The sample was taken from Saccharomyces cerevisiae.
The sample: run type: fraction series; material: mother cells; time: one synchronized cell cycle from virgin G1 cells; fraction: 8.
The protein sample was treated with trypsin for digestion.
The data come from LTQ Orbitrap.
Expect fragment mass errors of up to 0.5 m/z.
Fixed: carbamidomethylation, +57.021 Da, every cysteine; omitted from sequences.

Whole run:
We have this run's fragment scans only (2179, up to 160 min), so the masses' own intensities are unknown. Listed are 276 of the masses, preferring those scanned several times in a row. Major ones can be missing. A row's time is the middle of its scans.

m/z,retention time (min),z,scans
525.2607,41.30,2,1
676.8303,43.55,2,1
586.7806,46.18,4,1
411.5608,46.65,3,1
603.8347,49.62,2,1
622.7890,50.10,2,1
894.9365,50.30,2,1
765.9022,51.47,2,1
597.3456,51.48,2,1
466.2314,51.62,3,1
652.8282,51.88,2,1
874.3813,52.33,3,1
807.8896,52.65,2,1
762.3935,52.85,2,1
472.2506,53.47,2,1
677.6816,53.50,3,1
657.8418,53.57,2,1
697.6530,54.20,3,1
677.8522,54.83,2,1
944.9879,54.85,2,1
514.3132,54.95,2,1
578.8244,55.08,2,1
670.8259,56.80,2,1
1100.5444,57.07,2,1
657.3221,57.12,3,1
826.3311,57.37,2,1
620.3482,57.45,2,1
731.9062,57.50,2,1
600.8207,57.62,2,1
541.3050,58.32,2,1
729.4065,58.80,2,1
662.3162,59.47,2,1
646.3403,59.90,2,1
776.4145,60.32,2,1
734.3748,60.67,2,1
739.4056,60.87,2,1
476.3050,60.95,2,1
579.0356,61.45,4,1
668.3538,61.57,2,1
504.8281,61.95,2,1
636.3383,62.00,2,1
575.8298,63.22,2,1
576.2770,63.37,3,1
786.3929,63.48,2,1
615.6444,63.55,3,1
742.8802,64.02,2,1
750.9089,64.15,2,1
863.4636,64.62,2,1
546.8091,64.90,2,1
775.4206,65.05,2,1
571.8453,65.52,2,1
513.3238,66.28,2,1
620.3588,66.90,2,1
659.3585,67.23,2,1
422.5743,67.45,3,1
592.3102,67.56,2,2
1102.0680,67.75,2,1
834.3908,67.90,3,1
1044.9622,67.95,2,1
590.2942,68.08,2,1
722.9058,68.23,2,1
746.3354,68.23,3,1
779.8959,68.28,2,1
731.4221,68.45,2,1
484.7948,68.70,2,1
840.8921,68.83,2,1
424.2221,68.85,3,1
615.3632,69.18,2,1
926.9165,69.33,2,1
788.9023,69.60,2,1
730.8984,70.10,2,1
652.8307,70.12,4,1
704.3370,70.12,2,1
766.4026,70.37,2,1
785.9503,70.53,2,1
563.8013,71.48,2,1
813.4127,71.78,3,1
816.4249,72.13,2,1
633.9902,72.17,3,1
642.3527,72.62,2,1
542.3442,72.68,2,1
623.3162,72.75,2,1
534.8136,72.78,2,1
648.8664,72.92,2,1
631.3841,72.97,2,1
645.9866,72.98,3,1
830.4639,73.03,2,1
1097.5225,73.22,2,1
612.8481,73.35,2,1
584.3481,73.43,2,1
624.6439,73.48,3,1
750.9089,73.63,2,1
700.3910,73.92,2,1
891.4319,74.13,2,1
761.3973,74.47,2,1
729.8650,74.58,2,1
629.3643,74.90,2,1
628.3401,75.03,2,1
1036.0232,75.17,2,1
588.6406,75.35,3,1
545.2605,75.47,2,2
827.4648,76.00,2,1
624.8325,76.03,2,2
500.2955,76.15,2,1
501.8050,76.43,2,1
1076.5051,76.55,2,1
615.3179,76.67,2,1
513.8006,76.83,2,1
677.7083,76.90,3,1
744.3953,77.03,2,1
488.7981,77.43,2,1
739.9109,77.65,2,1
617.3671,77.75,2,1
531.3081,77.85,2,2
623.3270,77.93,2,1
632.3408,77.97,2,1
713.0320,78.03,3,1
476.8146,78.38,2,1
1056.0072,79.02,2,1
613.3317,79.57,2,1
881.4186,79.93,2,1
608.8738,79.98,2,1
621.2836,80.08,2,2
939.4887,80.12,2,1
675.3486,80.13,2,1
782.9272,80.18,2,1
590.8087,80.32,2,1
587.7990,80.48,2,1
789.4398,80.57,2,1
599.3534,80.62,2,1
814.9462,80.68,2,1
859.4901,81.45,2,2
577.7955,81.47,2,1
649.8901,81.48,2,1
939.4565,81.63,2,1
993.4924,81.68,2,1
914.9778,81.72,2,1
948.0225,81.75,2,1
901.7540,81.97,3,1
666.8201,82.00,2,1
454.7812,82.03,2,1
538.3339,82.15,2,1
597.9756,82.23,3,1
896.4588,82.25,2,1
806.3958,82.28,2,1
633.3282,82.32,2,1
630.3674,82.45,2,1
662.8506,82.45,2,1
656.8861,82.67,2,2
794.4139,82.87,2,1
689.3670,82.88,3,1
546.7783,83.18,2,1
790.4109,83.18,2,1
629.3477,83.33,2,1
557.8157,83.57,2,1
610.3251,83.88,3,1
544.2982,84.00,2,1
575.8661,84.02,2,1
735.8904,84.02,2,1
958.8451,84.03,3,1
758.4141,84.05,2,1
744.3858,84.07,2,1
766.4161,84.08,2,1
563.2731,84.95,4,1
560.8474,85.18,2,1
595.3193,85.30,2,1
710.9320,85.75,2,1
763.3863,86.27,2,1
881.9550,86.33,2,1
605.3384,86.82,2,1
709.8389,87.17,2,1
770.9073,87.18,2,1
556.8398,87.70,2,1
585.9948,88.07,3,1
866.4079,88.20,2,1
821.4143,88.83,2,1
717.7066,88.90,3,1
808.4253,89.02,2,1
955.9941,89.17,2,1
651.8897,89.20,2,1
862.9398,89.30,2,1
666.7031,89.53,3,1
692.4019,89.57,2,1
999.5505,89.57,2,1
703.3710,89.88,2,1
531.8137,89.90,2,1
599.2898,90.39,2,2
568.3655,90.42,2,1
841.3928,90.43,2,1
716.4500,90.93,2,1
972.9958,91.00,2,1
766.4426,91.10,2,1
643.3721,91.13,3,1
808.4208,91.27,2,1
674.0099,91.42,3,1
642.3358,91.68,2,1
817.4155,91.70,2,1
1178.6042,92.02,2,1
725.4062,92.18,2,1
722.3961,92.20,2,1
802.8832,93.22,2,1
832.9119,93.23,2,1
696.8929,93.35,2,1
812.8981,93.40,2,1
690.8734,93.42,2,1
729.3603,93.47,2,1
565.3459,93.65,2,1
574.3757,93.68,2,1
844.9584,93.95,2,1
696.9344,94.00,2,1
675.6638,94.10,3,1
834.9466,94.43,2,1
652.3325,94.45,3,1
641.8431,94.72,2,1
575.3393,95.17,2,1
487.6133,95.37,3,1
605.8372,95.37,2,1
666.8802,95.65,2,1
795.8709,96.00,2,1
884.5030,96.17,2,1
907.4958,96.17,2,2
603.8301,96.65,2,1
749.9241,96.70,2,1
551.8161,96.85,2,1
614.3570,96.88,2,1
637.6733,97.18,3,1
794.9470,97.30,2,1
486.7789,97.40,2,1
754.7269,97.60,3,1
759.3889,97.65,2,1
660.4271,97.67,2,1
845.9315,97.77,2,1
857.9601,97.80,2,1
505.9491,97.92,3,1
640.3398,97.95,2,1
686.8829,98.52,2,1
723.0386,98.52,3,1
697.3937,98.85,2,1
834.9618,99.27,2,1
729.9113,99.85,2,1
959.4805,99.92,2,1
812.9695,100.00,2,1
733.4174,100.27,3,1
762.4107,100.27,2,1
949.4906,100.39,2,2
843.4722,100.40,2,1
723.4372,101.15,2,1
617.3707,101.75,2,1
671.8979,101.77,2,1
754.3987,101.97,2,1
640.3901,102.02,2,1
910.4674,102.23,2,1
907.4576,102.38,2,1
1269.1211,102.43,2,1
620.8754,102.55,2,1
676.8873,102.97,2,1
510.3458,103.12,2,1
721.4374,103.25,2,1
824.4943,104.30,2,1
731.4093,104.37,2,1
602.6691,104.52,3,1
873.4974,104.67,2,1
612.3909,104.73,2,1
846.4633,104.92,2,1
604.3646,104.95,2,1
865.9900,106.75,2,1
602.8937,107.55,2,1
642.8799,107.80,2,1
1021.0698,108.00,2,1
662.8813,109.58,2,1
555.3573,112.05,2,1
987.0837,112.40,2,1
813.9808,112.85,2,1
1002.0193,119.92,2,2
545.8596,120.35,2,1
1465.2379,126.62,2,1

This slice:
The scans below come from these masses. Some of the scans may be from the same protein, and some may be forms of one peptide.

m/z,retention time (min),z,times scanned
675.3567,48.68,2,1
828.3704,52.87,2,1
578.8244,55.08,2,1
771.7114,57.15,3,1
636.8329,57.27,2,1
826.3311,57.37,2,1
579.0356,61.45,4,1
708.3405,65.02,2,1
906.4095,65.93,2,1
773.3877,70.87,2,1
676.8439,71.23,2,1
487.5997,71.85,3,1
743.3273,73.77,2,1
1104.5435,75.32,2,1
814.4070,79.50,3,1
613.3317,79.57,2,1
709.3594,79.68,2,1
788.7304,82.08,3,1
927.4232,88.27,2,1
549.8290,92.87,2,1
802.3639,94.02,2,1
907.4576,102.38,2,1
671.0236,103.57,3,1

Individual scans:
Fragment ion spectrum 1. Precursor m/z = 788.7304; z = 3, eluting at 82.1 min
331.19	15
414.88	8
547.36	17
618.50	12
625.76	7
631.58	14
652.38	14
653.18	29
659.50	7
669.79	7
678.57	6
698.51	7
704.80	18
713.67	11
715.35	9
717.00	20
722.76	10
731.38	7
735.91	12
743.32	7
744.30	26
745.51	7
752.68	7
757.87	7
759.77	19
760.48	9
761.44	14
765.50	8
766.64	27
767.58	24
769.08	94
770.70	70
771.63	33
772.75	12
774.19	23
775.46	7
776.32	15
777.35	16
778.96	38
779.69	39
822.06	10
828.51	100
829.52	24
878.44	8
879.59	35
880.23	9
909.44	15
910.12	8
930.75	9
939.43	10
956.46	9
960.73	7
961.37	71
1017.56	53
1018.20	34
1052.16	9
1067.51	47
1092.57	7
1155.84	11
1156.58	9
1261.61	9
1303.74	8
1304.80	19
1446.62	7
Best candidate: CAVLYDRPASQFQPLAGDISR (high, 99%)
From: Chitobiosyldiphosphodolichol beta-mannosyltransferase (ALG1, P16661)
Marked peaks: {"331.19": "b3", "414.88": "y8 2+", "547.36": "y5", "618.50": "y6", "631.58": "b11 2+", "704.80": "b12 2+", "731.38": "y7", "744.30": "y14 2+", "769.08": "b13 2+", "822.06": "y15 2+", "828.51": "y8", "829.52": "y8 isotope", "878.44": "b7", "879.59": "y16 2+", "909.44": "b16 2+", "939.43": "y9-NH3", "956.46": "y9", "961.37": "y17 2+", "1017.56": "y18 2+", "1052.16": "b19 2+", "1067.51": "y19 2+", "1261.61": "b11"}

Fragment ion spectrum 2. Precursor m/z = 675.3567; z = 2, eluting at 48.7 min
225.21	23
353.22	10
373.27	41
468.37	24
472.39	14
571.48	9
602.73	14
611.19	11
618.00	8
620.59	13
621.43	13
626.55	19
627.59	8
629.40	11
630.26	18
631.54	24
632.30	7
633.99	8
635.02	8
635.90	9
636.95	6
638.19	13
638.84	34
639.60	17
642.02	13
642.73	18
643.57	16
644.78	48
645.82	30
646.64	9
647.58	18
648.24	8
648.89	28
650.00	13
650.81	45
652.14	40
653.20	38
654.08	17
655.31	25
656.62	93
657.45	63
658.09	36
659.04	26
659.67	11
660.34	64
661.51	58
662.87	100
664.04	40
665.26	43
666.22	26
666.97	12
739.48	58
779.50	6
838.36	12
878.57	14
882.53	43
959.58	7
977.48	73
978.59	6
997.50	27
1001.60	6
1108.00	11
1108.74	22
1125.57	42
Best candidate: SHQDPTIVVPEK (high, 99%)
From: Importin subunit beta-2 (KAP104, P38217)
Marked peaks: {"225.21": "b2", "353.22": "b3", "373.27": "y3", "472.39": "y4", "648.24": "b6-H2O", "779.50": "b7", "882.53": "y8", "959.58": "b9-H2O", "977.48": "b9", "978.59": "b9 isotope", "997.50": "y9", "1125.57": "y10"}

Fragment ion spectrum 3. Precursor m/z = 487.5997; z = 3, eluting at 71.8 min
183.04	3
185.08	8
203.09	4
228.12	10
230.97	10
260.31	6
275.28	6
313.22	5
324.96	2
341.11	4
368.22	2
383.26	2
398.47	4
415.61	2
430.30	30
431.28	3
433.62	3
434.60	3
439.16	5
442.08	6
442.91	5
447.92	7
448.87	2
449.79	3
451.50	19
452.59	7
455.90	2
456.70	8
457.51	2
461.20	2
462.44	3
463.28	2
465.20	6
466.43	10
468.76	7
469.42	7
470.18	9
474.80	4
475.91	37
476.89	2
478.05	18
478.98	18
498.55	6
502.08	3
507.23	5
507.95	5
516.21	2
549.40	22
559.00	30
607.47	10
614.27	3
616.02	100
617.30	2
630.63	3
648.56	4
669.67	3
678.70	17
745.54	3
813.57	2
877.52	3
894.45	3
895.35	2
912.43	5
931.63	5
Best candidate: no peptide assigned

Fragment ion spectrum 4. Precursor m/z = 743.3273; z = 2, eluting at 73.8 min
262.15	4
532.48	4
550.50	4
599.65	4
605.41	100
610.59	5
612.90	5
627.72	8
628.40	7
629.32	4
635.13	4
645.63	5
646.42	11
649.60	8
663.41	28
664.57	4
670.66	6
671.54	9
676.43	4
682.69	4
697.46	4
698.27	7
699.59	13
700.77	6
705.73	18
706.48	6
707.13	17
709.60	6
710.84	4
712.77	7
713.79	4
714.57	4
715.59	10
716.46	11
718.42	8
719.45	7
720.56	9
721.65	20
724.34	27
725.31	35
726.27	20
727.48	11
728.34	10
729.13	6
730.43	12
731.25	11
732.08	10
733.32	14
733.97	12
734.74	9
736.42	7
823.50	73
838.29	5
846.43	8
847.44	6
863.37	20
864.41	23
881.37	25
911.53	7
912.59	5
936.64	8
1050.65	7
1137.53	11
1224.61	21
Best candidate: NFSSNISMPSMDR (high, 99%)
From: Chromatin-remodeling ATPase INO80 (INO80, P53115)
Marked peaks: {"262.15": "b2", "532.48": "b5-H2O", "550.50": "b5", "605.41": "y5", "612.90": "y11 2+", "646.42": "b6-NH3", "663.41": "b6", "664.57": "b6 isotope", "718.42": "y6-H2O", "733.32": "b7-NH3", "736.42": "y6", "823.50": "y7", "863.37": "b8-H2O", "864.41": "b8-NH3", "881.37": "b8", "936.64": "y8", "1050.65": "y9", "1137.53": "y10", "1224.61": "y11"}

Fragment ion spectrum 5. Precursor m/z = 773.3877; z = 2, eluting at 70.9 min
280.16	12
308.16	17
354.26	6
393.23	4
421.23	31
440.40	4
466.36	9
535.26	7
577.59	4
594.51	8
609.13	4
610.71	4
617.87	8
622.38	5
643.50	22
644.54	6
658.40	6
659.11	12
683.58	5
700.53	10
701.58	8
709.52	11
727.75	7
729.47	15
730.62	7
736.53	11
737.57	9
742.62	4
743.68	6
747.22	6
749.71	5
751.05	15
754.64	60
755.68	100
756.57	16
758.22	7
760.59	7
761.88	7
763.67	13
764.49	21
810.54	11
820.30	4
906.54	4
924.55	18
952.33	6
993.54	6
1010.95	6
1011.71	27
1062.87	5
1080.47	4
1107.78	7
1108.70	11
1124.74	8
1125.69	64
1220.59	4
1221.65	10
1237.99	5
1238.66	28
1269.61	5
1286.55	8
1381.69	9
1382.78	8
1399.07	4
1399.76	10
Best candidate: CFINSNTDQSLIK[Label:13C(6)] (high, 99%)
From: Inhibitory regulator protein IRA1 (IRA1, P18963)
Marked peaks: {"280.16": "a2", "308.16": "b2", "393.23": "a3", "421.23": "b3", "466.36": "y4", "535.26": "b4", "594.51": "y5", "622.38": "b5", "709.52": "y6", "764.49": "parent-H2O 2+", "810.54": "y7", "820.30": "b7-NH3", "906.54": "y8-H2O", "924.55": "y8", "952.33": "b8", "993.54": "y9-H2O", "1011.71": "y9", "1080.47": "b9", "1107.78": "y10-H2O", "1108.70": "y10-NH3", "1125.69": "y10", "1221.65": "y11-NH3", "1238.66": "y11"}

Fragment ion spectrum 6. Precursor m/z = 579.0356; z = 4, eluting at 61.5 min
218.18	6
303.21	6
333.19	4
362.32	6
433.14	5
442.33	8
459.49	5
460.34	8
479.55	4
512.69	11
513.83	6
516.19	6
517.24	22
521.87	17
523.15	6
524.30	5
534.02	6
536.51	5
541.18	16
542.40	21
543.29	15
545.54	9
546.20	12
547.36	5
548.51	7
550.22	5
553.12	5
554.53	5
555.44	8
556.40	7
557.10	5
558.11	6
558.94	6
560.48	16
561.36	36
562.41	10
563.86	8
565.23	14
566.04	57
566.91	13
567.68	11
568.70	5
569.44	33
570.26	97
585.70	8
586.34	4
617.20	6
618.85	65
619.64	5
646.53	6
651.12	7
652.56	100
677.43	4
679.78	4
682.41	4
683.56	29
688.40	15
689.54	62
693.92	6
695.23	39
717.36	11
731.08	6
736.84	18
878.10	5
Best candidate: DDQTVESYHIQDGHSVHLVK[Label:13C(6)] (high, 99%)
From: Ubiquitin domain-containing protein DSK2 (DSK2, P48510)
Marked peaks: {"460.34": "b4", "541.18": "b5-H2O", "585.70": "y15 3+ or b10-H2O 2+", "618.85": "y16 3+", "652.56": "y17 3+", "695.23": "y18 3+", "878.10": "y15 2+"}

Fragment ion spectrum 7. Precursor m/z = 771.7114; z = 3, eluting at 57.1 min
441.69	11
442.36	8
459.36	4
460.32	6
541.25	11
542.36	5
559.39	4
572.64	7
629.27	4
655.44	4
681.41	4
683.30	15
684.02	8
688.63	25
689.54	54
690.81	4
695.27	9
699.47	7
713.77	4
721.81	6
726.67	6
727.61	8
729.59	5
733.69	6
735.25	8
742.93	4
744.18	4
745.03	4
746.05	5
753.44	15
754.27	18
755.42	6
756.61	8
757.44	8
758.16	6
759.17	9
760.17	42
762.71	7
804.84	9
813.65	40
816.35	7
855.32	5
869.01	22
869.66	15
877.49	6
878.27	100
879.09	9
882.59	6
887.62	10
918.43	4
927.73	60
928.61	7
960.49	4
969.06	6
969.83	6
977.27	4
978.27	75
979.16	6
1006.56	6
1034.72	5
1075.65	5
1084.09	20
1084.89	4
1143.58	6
Same neutral mass as scan 6, at another charge, but 4 min earlier. The peaks in common include that scan's b4, y15 2+ and y18 3+.
Best candidate: DDQTVESYHIQDGHSVHLVK[Label:13C(6)] (fairly high, 85%)
From: Ubiquitin domain-containing protein DSK2 (DSK2, P48510)
Marked peaks: {"441.69": "y8 2+", "460.32": "b4", "541.25": "b5-H2O", "542.36": "b5-H2O isotope", "559.39": "b5", "688.63": "y12 2+ or y6", "695.27": "y18 3+", "813.65": "y14 2+ or b14 2+", "869.01": "y15-H2O 2+", "878.27": "y15 2+", "882.59": "y8", "927.73": "y16 2+", "978.27": "y17 2+"}

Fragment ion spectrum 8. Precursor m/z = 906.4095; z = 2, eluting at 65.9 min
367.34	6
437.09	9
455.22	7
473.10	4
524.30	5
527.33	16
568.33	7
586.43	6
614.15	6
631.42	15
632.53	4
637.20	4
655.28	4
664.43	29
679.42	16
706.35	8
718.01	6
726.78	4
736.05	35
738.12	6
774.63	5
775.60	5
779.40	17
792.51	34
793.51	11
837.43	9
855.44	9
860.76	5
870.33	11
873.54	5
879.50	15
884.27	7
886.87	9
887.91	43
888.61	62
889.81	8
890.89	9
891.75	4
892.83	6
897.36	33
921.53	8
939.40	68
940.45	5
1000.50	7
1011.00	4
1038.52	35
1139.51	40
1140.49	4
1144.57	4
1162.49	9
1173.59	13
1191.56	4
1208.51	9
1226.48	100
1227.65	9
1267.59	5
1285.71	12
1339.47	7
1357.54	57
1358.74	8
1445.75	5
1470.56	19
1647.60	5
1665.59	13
Best candidate: EVIIMSTVCDHCGYK (high, 99%)
From: Zinc finger chaperone ZPR1 (ZPR1, P53303)
Marked peaks: {"367.34": "y3", "455.22": "b4", "527.33": "y4", "568.33": "b5-H2O", "586.43": "b5", "614.15": "y10 2+", "655.28": "b6-H2O", "664.43": "y5", "679.42": "y11 2+", "736.05": "y12 2+", "774.63": "b7", "779.40": "y6", "792.51": "y13 2+", "855.44": "b8-H2O", "873.54": "b8", "897.36": "parent-H2O 2+", "921.53": "y7-H2O", "939.40": "y7", "940.45": "y7 isotope", "1038.52": "y8", "1139.51": "y9", "1140.49": "y9 isotope", "1208.51": "y10-H2O", "1226.48": "y10", "1227.65": "y10 isotope", "1267.59": "b11-H2O", "1285.71": "b11", "1339.47": "y11-H2O", "1357.54": "y11", "1445.75": "b12", "1470.56": "y12", "1647.60": "b14-H2O", "1665.59": "b14"}

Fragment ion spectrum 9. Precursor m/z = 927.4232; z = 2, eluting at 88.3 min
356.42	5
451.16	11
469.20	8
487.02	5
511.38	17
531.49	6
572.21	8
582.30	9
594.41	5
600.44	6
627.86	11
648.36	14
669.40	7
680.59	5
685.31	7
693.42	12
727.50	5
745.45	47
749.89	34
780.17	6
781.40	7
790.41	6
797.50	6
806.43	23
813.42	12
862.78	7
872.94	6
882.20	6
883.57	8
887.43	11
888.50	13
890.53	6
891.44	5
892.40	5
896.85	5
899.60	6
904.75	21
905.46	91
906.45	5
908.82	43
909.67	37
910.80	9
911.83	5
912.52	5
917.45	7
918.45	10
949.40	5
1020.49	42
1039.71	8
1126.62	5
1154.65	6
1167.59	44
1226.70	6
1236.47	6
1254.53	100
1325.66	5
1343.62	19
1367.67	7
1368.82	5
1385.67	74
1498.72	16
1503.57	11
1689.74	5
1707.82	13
Best candidate: EIIIMSFDCPHCGFK (high, 99%)
From: Zinc finger chaperone ZPR1 (ZPR1, P53303)
Marked peaks: {"356.42": "b3", "511.38": "y4", "582.30": "b5-H2O", "600.44": "b5", "627.86": "y10 2+", "648.36": "y5", "669.40": "b6-H2O", "693.42": "y11 2+", "727.50": "y6-H2O", "745.45": "y6", "749.89": "y12 2+", "797.50": "y13-H2O 2+", "806.43": "y13 2+", "887.43": "y7-H2O", "888.50": "y7-NH3", "905.46": "y7", "906.45": "y7 isotope", "918.45": "parent-H2O 2+", "949.40": "b8", "1020.49": "y8", "1167.59": "y9", "1236.47": "y10-H2O", "1254.53": "y10", "1325.66": "b11-H2O", "1343.62": "b11", "1367.67": "y11-H2O", "1368.82": "y11-H2O isotope", "1385.67": "y11", "1498.72": "y12", "1503.57": "b12", "1689.74": "b14-H2O", "1707.82": "b14"}

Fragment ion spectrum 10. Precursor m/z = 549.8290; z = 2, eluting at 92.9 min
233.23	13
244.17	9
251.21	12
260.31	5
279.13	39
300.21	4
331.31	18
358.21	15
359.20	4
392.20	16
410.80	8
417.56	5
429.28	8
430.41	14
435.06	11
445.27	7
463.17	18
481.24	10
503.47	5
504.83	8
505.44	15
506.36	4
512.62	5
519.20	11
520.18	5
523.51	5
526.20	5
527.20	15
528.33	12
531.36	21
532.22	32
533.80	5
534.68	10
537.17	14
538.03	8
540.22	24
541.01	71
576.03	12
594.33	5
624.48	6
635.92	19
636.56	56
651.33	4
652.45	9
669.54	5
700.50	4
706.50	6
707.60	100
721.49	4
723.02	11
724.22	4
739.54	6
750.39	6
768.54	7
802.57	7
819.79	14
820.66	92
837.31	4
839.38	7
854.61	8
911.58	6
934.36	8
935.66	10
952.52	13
Best candidate: YDIASLVAIK[Label:13C(6)] (low, 55%)
From: Elongator complex protein 1 (IKI3, Q06706), if the peptide is right
Marked peaks: {"251.21": "a2", "279.13": "b2", "392.20": "b3", "410.80": "y8 2+", "445.27": "b4-H2O", "463.17": "b4", "532.22": "b5-H2O", "541.01": "parent-H2O 2+", "636.56": "y6", "707.60": "y7", "802.57": "y8-H2O", "820.66": "y8", "935.66": "y9"}

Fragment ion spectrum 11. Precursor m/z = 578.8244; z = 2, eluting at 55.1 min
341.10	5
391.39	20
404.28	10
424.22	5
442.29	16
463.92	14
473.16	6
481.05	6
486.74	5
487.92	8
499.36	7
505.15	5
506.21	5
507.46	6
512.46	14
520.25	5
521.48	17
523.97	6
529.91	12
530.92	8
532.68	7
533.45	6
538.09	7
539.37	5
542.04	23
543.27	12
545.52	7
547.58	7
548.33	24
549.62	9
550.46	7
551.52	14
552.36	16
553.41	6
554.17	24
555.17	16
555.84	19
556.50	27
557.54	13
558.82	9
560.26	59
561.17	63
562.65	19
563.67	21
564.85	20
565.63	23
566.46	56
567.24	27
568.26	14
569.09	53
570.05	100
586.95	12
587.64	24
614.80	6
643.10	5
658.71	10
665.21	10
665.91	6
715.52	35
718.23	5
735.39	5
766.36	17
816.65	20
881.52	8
Best candidate: DPQTGAPVPLR[Label:13C(6)] (high, 99%)
From: Acetyl-CoA carboxylase (ACC1, Q00955)
Marked peaks: {"341.10": "b3", "391.39": "y3", "424.22": "b4-H2O", "442.29": "b4", "499.36": "b5", "521.48": "y10 2+", "552.36": "b6-H2O", "570.05": "parent-H2O 2+", "587.64": "y5", "658.71": "y6", "715.52": "y7", "766.36": "b8", "816.65": "y8"}

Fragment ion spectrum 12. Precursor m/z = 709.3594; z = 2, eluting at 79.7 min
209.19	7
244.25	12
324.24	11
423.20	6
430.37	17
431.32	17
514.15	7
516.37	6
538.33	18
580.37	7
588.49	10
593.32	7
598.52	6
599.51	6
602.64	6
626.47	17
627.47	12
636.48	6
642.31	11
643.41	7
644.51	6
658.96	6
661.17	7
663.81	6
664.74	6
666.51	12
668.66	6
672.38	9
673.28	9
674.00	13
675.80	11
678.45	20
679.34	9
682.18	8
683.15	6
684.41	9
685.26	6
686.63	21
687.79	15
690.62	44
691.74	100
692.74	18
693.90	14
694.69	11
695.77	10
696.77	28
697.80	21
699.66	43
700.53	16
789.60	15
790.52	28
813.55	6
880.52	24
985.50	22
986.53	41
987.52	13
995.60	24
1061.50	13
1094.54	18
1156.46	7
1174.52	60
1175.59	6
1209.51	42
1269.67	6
Best candidate: AHDVDGFATFIPK (high, 99%)
From: SRR1-like protein BER1 (BER1, Q06688)
Marked peaks: {"209.19": "b2", "244.25": "y2", "324.24": "b3", "423.20": "b4", "538.33": "b5", "636.48": "b12 2+", "674.00": "y12 2+", "813.55": "b8", "880.52": "y8", "995.60": "y9", "1061.50": "b10", "1094.54": "y10", "1156.46": "b11-H2O", "1174.52": "b11", "1175.59": "b11 isotope", "1209.51": "y11"}

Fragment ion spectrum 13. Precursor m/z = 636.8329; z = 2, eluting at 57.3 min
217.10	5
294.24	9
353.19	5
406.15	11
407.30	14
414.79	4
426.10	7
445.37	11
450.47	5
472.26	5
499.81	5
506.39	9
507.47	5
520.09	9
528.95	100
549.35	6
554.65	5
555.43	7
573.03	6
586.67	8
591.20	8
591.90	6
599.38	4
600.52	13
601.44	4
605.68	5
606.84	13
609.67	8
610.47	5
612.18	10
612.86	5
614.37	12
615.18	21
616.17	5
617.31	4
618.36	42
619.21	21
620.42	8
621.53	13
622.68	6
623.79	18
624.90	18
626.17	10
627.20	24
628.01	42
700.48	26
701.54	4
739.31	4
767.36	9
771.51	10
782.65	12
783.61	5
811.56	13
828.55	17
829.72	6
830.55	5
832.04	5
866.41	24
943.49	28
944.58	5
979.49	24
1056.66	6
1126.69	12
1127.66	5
Best candidate: TDIDQGHVIFK (high, 99%)
From: Serine/threonine-protein kinase BUR1 (SGV1, P23293)
Marked peaks: {"217.10": "b2", "294.24": "y2", "407.30": "y3", "414.79": "y7 2+", "445.37": "b4", "472.26": "y8 2+", "506.39": "y4", "528.95": "y9 2+", "628.01": "parent-H2O 2+", "700.48": "y6", "701.54": "y6 isotope", "767.36": "b7", "811.56": "y7-NH3", "828.55": "y7", "829.72": "y7 isotope", "866.41": "b8", "943.49": "y8", "944.58": "y8 isotope", "979.49": "b9", "1056.66": "y9", "1126.69": "b10", "1127.66": "b10 isotope"}

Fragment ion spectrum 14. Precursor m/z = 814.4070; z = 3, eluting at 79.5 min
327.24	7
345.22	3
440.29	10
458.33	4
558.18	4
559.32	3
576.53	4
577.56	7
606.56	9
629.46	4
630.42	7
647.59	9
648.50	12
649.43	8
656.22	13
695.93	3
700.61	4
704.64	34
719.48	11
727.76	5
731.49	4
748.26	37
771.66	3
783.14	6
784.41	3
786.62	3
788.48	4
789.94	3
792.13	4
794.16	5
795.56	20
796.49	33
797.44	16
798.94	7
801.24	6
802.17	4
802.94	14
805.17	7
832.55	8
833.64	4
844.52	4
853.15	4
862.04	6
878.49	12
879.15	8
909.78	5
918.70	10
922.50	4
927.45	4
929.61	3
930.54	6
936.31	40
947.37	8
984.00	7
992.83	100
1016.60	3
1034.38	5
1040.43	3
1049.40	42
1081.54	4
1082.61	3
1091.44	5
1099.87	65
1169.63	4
Best candidate: NETIIDNFSPHQNVIIGSNGSGK (high, 99%)
From: Structural maintenance of chromosomes protein 3 (SMC3, P47037)
Marked peaks: {"327.24": "b3-H2O", "345.22": "b3", "440.29": "b4-H2O", "458.33": "b4", "606.56": "y7", "656.22": "y13 2+", "704.64": "y14 2+", "719.48": "y8", "748.26": "y15 2+", "796.49": "b14-H2O 2+", "832.55": "y9", "833.64": "y9 isotope", "862.04": "b15 2+", "878.49": "y17 2+", "918.70": "b16 2+", "929.61": "b8-H2O", "930.54": "b8-NH3", "936.31": "y18 2+", "992.83": "y19 2+", "1016.60": "b9-H2O", "1049.40": "y20 2+", "1099.87": "y21 2+"}

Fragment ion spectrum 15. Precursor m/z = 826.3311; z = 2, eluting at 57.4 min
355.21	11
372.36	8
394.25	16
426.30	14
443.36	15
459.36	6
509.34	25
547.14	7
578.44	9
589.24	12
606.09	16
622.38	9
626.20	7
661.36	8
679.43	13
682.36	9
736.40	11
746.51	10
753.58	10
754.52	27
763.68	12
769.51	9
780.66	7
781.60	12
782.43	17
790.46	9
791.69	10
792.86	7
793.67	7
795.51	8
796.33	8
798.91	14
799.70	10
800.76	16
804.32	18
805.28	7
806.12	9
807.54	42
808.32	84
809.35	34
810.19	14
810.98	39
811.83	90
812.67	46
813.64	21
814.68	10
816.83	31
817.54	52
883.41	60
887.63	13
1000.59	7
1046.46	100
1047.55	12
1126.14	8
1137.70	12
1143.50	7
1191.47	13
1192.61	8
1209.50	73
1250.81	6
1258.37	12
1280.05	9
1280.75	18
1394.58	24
Best candidate: CPNAYYTCIDCSK (high, 99%)
From: UPF0743 protein YCR087C-A (YCR087C-A, P37263)
Marked peaks: {"355.21": "b3-NH3", "372.36": "b3", "394.25": "y3", "426.30": "b4-NH3", "443.36": "b4", "509.34": "y4", "578.44": "a5", "589.24": "b5-NH3", "606.09": "b5", "622.38": "y5", "746.51": "y12 2+", "769.51": "b6", "782.43": "y6", "817.54": "parent-H2O 2+", "883.41": "y7", "1046.46": "y8", "1047.55": "y8 isotope", "1143.50": "b9", "1191.47": "y9-H2O", "1192.61": "y9-H2O isotope", "1209.50": "y9", "1258.37": "b10", "1280.75": "y10", "1394.58": "y11"}

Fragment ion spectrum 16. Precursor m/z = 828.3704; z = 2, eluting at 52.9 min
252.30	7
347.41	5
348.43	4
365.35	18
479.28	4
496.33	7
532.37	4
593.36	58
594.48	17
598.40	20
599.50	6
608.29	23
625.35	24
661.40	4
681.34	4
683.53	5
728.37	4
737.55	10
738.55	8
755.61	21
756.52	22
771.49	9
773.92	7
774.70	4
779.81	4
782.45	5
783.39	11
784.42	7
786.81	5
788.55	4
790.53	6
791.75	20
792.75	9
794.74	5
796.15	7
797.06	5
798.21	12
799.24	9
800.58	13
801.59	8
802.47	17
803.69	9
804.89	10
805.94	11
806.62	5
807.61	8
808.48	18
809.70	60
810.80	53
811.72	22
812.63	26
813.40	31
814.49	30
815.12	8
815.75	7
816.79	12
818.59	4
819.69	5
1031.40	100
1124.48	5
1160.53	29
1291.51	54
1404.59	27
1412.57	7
Best candidate: NHIMEPCIECQPK (high, 99%)
From: RING-box protein HRT1 (HRT1, Q08273)
Marked peaks: {"365.35": "b3", "479.28": "b4-NH3", "496.33": "b4", "532.37": "y4", "608.29": "b5-NH3", "625.35": "b5", "661.40": "y5", "771.49": "y12 2+", "1031.40": "y8", "1124.48": "b9", "1160.53": "y9", "1291.51": "y10", "1404.59": "y11", "1412.57": "b11"}

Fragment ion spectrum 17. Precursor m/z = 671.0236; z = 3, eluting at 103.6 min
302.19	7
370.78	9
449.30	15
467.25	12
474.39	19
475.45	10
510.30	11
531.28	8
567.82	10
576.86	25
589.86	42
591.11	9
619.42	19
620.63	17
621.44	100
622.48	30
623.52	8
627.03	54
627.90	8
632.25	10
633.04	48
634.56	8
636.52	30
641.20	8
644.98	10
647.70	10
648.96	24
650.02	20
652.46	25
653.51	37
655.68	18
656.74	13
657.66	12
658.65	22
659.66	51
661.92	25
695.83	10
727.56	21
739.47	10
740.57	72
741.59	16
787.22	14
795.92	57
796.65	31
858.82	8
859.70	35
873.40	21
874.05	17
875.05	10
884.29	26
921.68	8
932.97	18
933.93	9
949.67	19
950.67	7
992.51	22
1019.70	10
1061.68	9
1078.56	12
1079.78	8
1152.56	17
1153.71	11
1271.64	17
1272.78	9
Best candidate: no peptide assigned

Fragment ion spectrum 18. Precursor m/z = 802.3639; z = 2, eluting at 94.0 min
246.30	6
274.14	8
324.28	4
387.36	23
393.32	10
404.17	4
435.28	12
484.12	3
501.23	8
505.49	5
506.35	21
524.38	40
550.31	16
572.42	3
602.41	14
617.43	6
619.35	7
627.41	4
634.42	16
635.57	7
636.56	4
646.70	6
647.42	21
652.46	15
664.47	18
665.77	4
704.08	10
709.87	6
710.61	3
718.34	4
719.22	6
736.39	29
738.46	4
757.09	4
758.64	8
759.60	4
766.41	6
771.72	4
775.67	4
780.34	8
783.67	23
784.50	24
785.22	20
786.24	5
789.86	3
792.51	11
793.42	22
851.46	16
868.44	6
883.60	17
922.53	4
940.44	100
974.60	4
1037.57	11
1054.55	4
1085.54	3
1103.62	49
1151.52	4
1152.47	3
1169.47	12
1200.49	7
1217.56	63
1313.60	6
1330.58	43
Best candidate: CLLNYGFWDSSNK (high, 99%)
From: Protein-lysine N-methyltransferase EFM1 (EFM1, P38732)
Marked peaks: {"246.30": "a2", "274.14": "b2", "387.36": "b3", "435.28": "y4", "501.23": "b4", "550.31": "y5", "647.42": "b5-NH3", "664.47": "b5", "718.34": "y6-H2O", "736.39": "y6", "793.42": "parent-H2O 2+", "851.46": "b7-NH3", "868.44": "b7", "883.60": "y7", "922.53": "y8-H2O", "940.44": "y8", "1037.57": "b8-NH3", "1054.55": "b8", "1085.54": "y9-H2O", "1103.62": "y9", "1151.52": "b9-H2O", "1169.47": "b9", "1200.49": "y10-NH3", "1217.56": "y10", "1313.60": "y11-NH3", "1330.58": "y11"}

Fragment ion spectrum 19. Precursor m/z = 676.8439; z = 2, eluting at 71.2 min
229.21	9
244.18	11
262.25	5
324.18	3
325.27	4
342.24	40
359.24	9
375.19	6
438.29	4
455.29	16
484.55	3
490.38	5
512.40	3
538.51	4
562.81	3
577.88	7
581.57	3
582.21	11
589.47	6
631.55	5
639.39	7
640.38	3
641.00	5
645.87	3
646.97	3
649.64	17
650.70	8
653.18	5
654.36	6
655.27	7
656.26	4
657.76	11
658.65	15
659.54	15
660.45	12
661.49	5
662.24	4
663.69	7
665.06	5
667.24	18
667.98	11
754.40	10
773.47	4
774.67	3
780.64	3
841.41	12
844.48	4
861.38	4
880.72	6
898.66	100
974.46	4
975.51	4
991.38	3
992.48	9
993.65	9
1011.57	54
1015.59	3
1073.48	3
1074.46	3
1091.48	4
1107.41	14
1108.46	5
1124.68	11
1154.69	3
Best candidate: NNLLGSDTYLSR (high, 99%)
From: Uncharacterized oxidoreductase YKL107W (YKL107W, P34251)
Marked peaks: {"229.21": "b2", "244.18": "y2-H2O", "262.25": "y2", "324.18": "b3-H2O", "325.27": "b3-NH3", "342.24": "b3", "375.19": "y3", "438.29": "b4-NH3", "455.29": "b4", "512.40": "b5", "562.81": "y10 2+", "639.39": "y5", "640.38": "y5 isotope", "667.98": "parent-H2O 2+", "754.40": "y6", "841.41": "y7", "898.66": "y8", "1011.57": "y9", "1091.48": "b10", "1124.68": "y10"}

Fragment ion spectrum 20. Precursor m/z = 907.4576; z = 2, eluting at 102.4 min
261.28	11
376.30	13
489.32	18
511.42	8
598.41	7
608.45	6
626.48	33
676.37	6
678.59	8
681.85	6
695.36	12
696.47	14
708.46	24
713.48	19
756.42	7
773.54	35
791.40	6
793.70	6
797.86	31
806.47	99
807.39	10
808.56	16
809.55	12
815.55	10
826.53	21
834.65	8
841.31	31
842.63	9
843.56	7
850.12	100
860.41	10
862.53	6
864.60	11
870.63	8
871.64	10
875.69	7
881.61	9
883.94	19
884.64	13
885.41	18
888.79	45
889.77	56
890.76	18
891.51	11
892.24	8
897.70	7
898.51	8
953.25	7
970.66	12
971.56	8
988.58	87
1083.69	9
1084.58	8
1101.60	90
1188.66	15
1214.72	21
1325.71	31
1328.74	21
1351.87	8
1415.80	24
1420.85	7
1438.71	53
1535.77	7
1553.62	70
Best candidate: DSPVSNILSQFHIDNK (high, 99%)
From: Enolase-phosphatase E1 (UTR4, P32626)
Marked peaks: {"261.28": "y2", "376.30": "y3", "489.32": "y4", "626.48": "y5", "695.36": "b7-H2O", "696.47": "b7-NH3", "708.46": "y12 2+", "713.48": "b7", "756.42": "y6-NH3", "773.54": "y6", "806.47": "y14 2+", "808.56": "b8-H2O", "826.53": "b8", "834.65": "b15 2+", "850.12": "y15 2+", "898.51": "parent-H2O 2+", "988.58": "y8", "1083.69": "y9-H2O", "1101.60": "y9", "1188.66": "b11", "1214.72": "y10", "1325.71": "b12", "1328.74": "y11", "1415.80": "y12", "1420.85": "b13-H2O", "1438.71": "b13", "1535.77": "b14-H2O"}

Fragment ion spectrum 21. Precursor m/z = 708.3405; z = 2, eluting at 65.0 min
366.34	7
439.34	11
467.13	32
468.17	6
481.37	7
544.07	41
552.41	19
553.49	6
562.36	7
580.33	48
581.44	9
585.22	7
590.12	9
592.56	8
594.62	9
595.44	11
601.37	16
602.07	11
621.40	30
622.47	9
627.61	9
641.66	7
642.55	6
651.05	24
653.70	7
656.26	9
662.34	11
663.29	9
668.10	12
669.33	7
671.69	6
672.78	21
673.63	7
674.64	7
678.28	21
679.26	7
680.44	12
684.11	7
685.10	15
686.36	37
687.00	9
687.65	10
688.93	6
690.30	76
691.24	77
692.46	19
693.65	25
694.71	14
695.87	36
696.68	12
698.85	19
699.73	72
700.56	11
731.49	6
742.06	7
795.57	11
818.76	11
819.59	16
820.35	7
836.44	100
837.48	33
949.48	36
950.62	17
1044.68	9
Best candidate: DVDHIQSPMFAR (high, 99%)
From: Protein kinase C-like 1 (PKC1, P24583)
Marked peaks: {"467.13": "b4", "468.17": "b4 isotope", "544.07": "y9 2+", "562.36": "b5-H2O", "580.33": "b5", "581.44": "b5 isotope", "601.37": "y10 2+", "621.40": "y5", "622.47": "y5 isotope", "651.05": "y11 2+", "699.73": "parent-H2O 2+", "836.44": "y7", "837.48": "y7 isotope", "949.48": "y8", "950.62": "y8 isotope"}

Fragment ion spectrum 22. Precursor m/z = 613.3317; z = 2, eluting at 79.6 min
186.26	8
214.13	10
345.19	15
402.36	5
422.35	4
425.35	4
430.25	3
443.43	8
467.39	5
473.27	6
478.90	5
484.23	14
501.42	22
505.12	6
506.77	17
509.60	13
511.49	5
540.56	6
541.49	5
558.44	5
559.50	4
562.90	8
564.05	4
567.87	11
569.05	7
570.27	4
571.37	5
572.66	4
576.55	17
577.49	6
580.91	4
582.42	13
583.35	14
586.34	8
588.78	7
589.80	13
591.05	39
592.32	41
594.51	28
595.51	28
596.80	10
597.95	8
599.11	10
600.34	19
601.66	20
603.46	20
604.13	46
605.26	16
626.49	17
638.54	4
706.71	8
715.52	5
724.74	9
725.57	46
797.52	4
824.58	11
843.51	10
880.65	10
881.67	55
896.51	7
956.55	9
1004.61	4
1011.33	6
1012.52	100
Best candidate: NVMGVVDSTLGK[Label:13C(6)] (high, 99%)
From: Transcriptional repressor OPI1 (OPI1, P21957)
Marked peaks: {"186.26": "a2", "214.13": "b2", "345.19": "b3", "402.36": "b4", "473.27": "a5", "484.23": "b5-NH3", "501.42": "b5", "506.77": "y10 2+", "511.49": "y5", "582.42": "b6-H2O", "583.35": "b6-NH3", "600.34": "b6", "604.13": "parent-H2O 2+", "626.49": "y6", "715.52": "b7", "725.57": "y7", "824.58": "y8", "881.67": "y9", "1012.52": "y10"}

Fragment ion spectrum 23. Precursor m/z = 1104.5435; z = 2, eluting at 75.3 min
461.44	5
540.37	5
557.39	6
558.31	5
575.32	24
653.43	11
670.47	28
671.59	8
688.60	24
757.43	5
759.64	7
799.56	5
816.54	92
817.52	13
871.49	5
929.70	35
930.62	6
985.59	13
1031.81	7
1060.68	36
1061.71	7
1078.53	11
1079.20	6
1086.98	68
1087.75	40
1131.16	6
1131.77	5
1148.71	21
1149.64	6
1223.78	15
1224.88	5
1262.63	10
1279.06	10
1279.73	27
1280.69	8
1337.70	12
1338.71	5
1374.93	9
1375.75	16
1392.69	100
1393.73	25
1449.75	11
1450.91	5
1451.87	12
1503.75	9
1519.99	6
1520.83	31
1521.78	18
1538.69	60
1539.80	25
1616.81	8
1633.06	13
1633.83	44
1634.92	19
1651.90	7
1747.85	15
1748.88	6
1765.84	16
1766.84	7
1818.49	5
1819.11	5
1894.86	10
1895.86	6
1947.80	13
Best candidate: no confident match

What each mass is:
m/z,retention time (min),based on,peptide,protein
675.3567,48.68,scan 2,SHQDPTIVVPEK,KAP104
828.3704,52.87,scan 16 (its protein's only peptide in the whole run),NHIMEPCIECQPK,HRT1 (rests on one peptide)
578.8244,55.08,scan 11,DPQTGAPVPLR[Label:13C(6)],ACC1
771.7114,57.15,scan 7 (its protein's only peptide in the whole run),DDQTVESYHIQDGHSVHLVK[Label:13C(6)],DSK2 (rests on one peptide)
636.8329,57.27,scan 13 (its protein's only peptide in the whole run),TDIDQGHVIFK,SGV1 (rests on one peptide)
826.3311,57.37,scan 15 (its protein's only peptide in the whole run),CPNAYYTCIDCSK,YCR087C-A (rests on one peptide)
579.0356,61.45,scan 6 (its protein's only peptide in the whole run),DDQTVESYHIQDGHSVHLVK[Label:13C(6)],DSK2 (rests on one peptide)
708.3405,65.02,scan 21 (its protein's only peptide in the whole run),DVDHIQSPMFAR,PKC1 (rests on one peptide)
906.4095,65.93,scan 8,EVIIMSTVCDHCGYK,ZPR1
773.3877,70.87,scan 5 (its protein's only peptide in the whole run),CFINSNTDQSLIK[Label:13C(6)],IRA1 (rests on one peptide)
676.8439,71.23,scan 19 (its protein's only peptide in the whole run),NNLLGSDTYLSR,YKL107W (rests on one peptide)
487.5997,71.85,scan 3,not assigned,-
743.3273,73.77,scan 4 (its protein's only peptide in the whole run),NFSSNISMPSMDR,INO80 (rests on one peptide)
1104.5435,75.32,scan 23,not assigned,-
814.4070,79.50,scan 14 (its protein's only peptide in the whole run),NETIIDNFSPHQNVIIGSNGSGK,SMC3 (rests on one peptide)
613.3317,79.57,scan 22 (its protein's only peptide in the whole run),NVMGVVDSTLGK[Label:13C(6)],OPI1 (rests on one peptide)
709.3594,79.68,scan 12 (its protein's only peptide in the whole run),AHDVDGFATFIPK,BER1 (rests on one peptide)
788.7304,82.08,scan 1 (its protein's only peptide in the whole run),CAVLYDRPASQFQPLAGDISR,ALG1 (rests on one peptide)
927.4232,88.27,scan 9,EIIIMSFDCPHCGFK,ZPR1
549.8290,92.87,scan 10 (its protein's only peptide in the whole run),YDIASLVAIK[Label:13C(6)] (uncertain),"IKI3, if the peptide is right (rests on one peptide)"
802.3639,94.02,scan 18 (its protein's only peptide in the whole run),CLLNYGFWDSSNK,EFM1 (rests on one peptide)
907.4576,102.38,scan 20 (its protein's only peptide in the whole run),DSPVSNILSQFHIDNK,UTR4 (rests on one peptide)
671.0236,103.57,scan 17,not assigned,-

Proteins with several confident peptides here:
- Scans 8 and 9: 2 peptides of Zinc finger chaperone ZPR1 (ZPR1, P53303). These scans cover residues 75-89 and 316-330 of its 486 residues.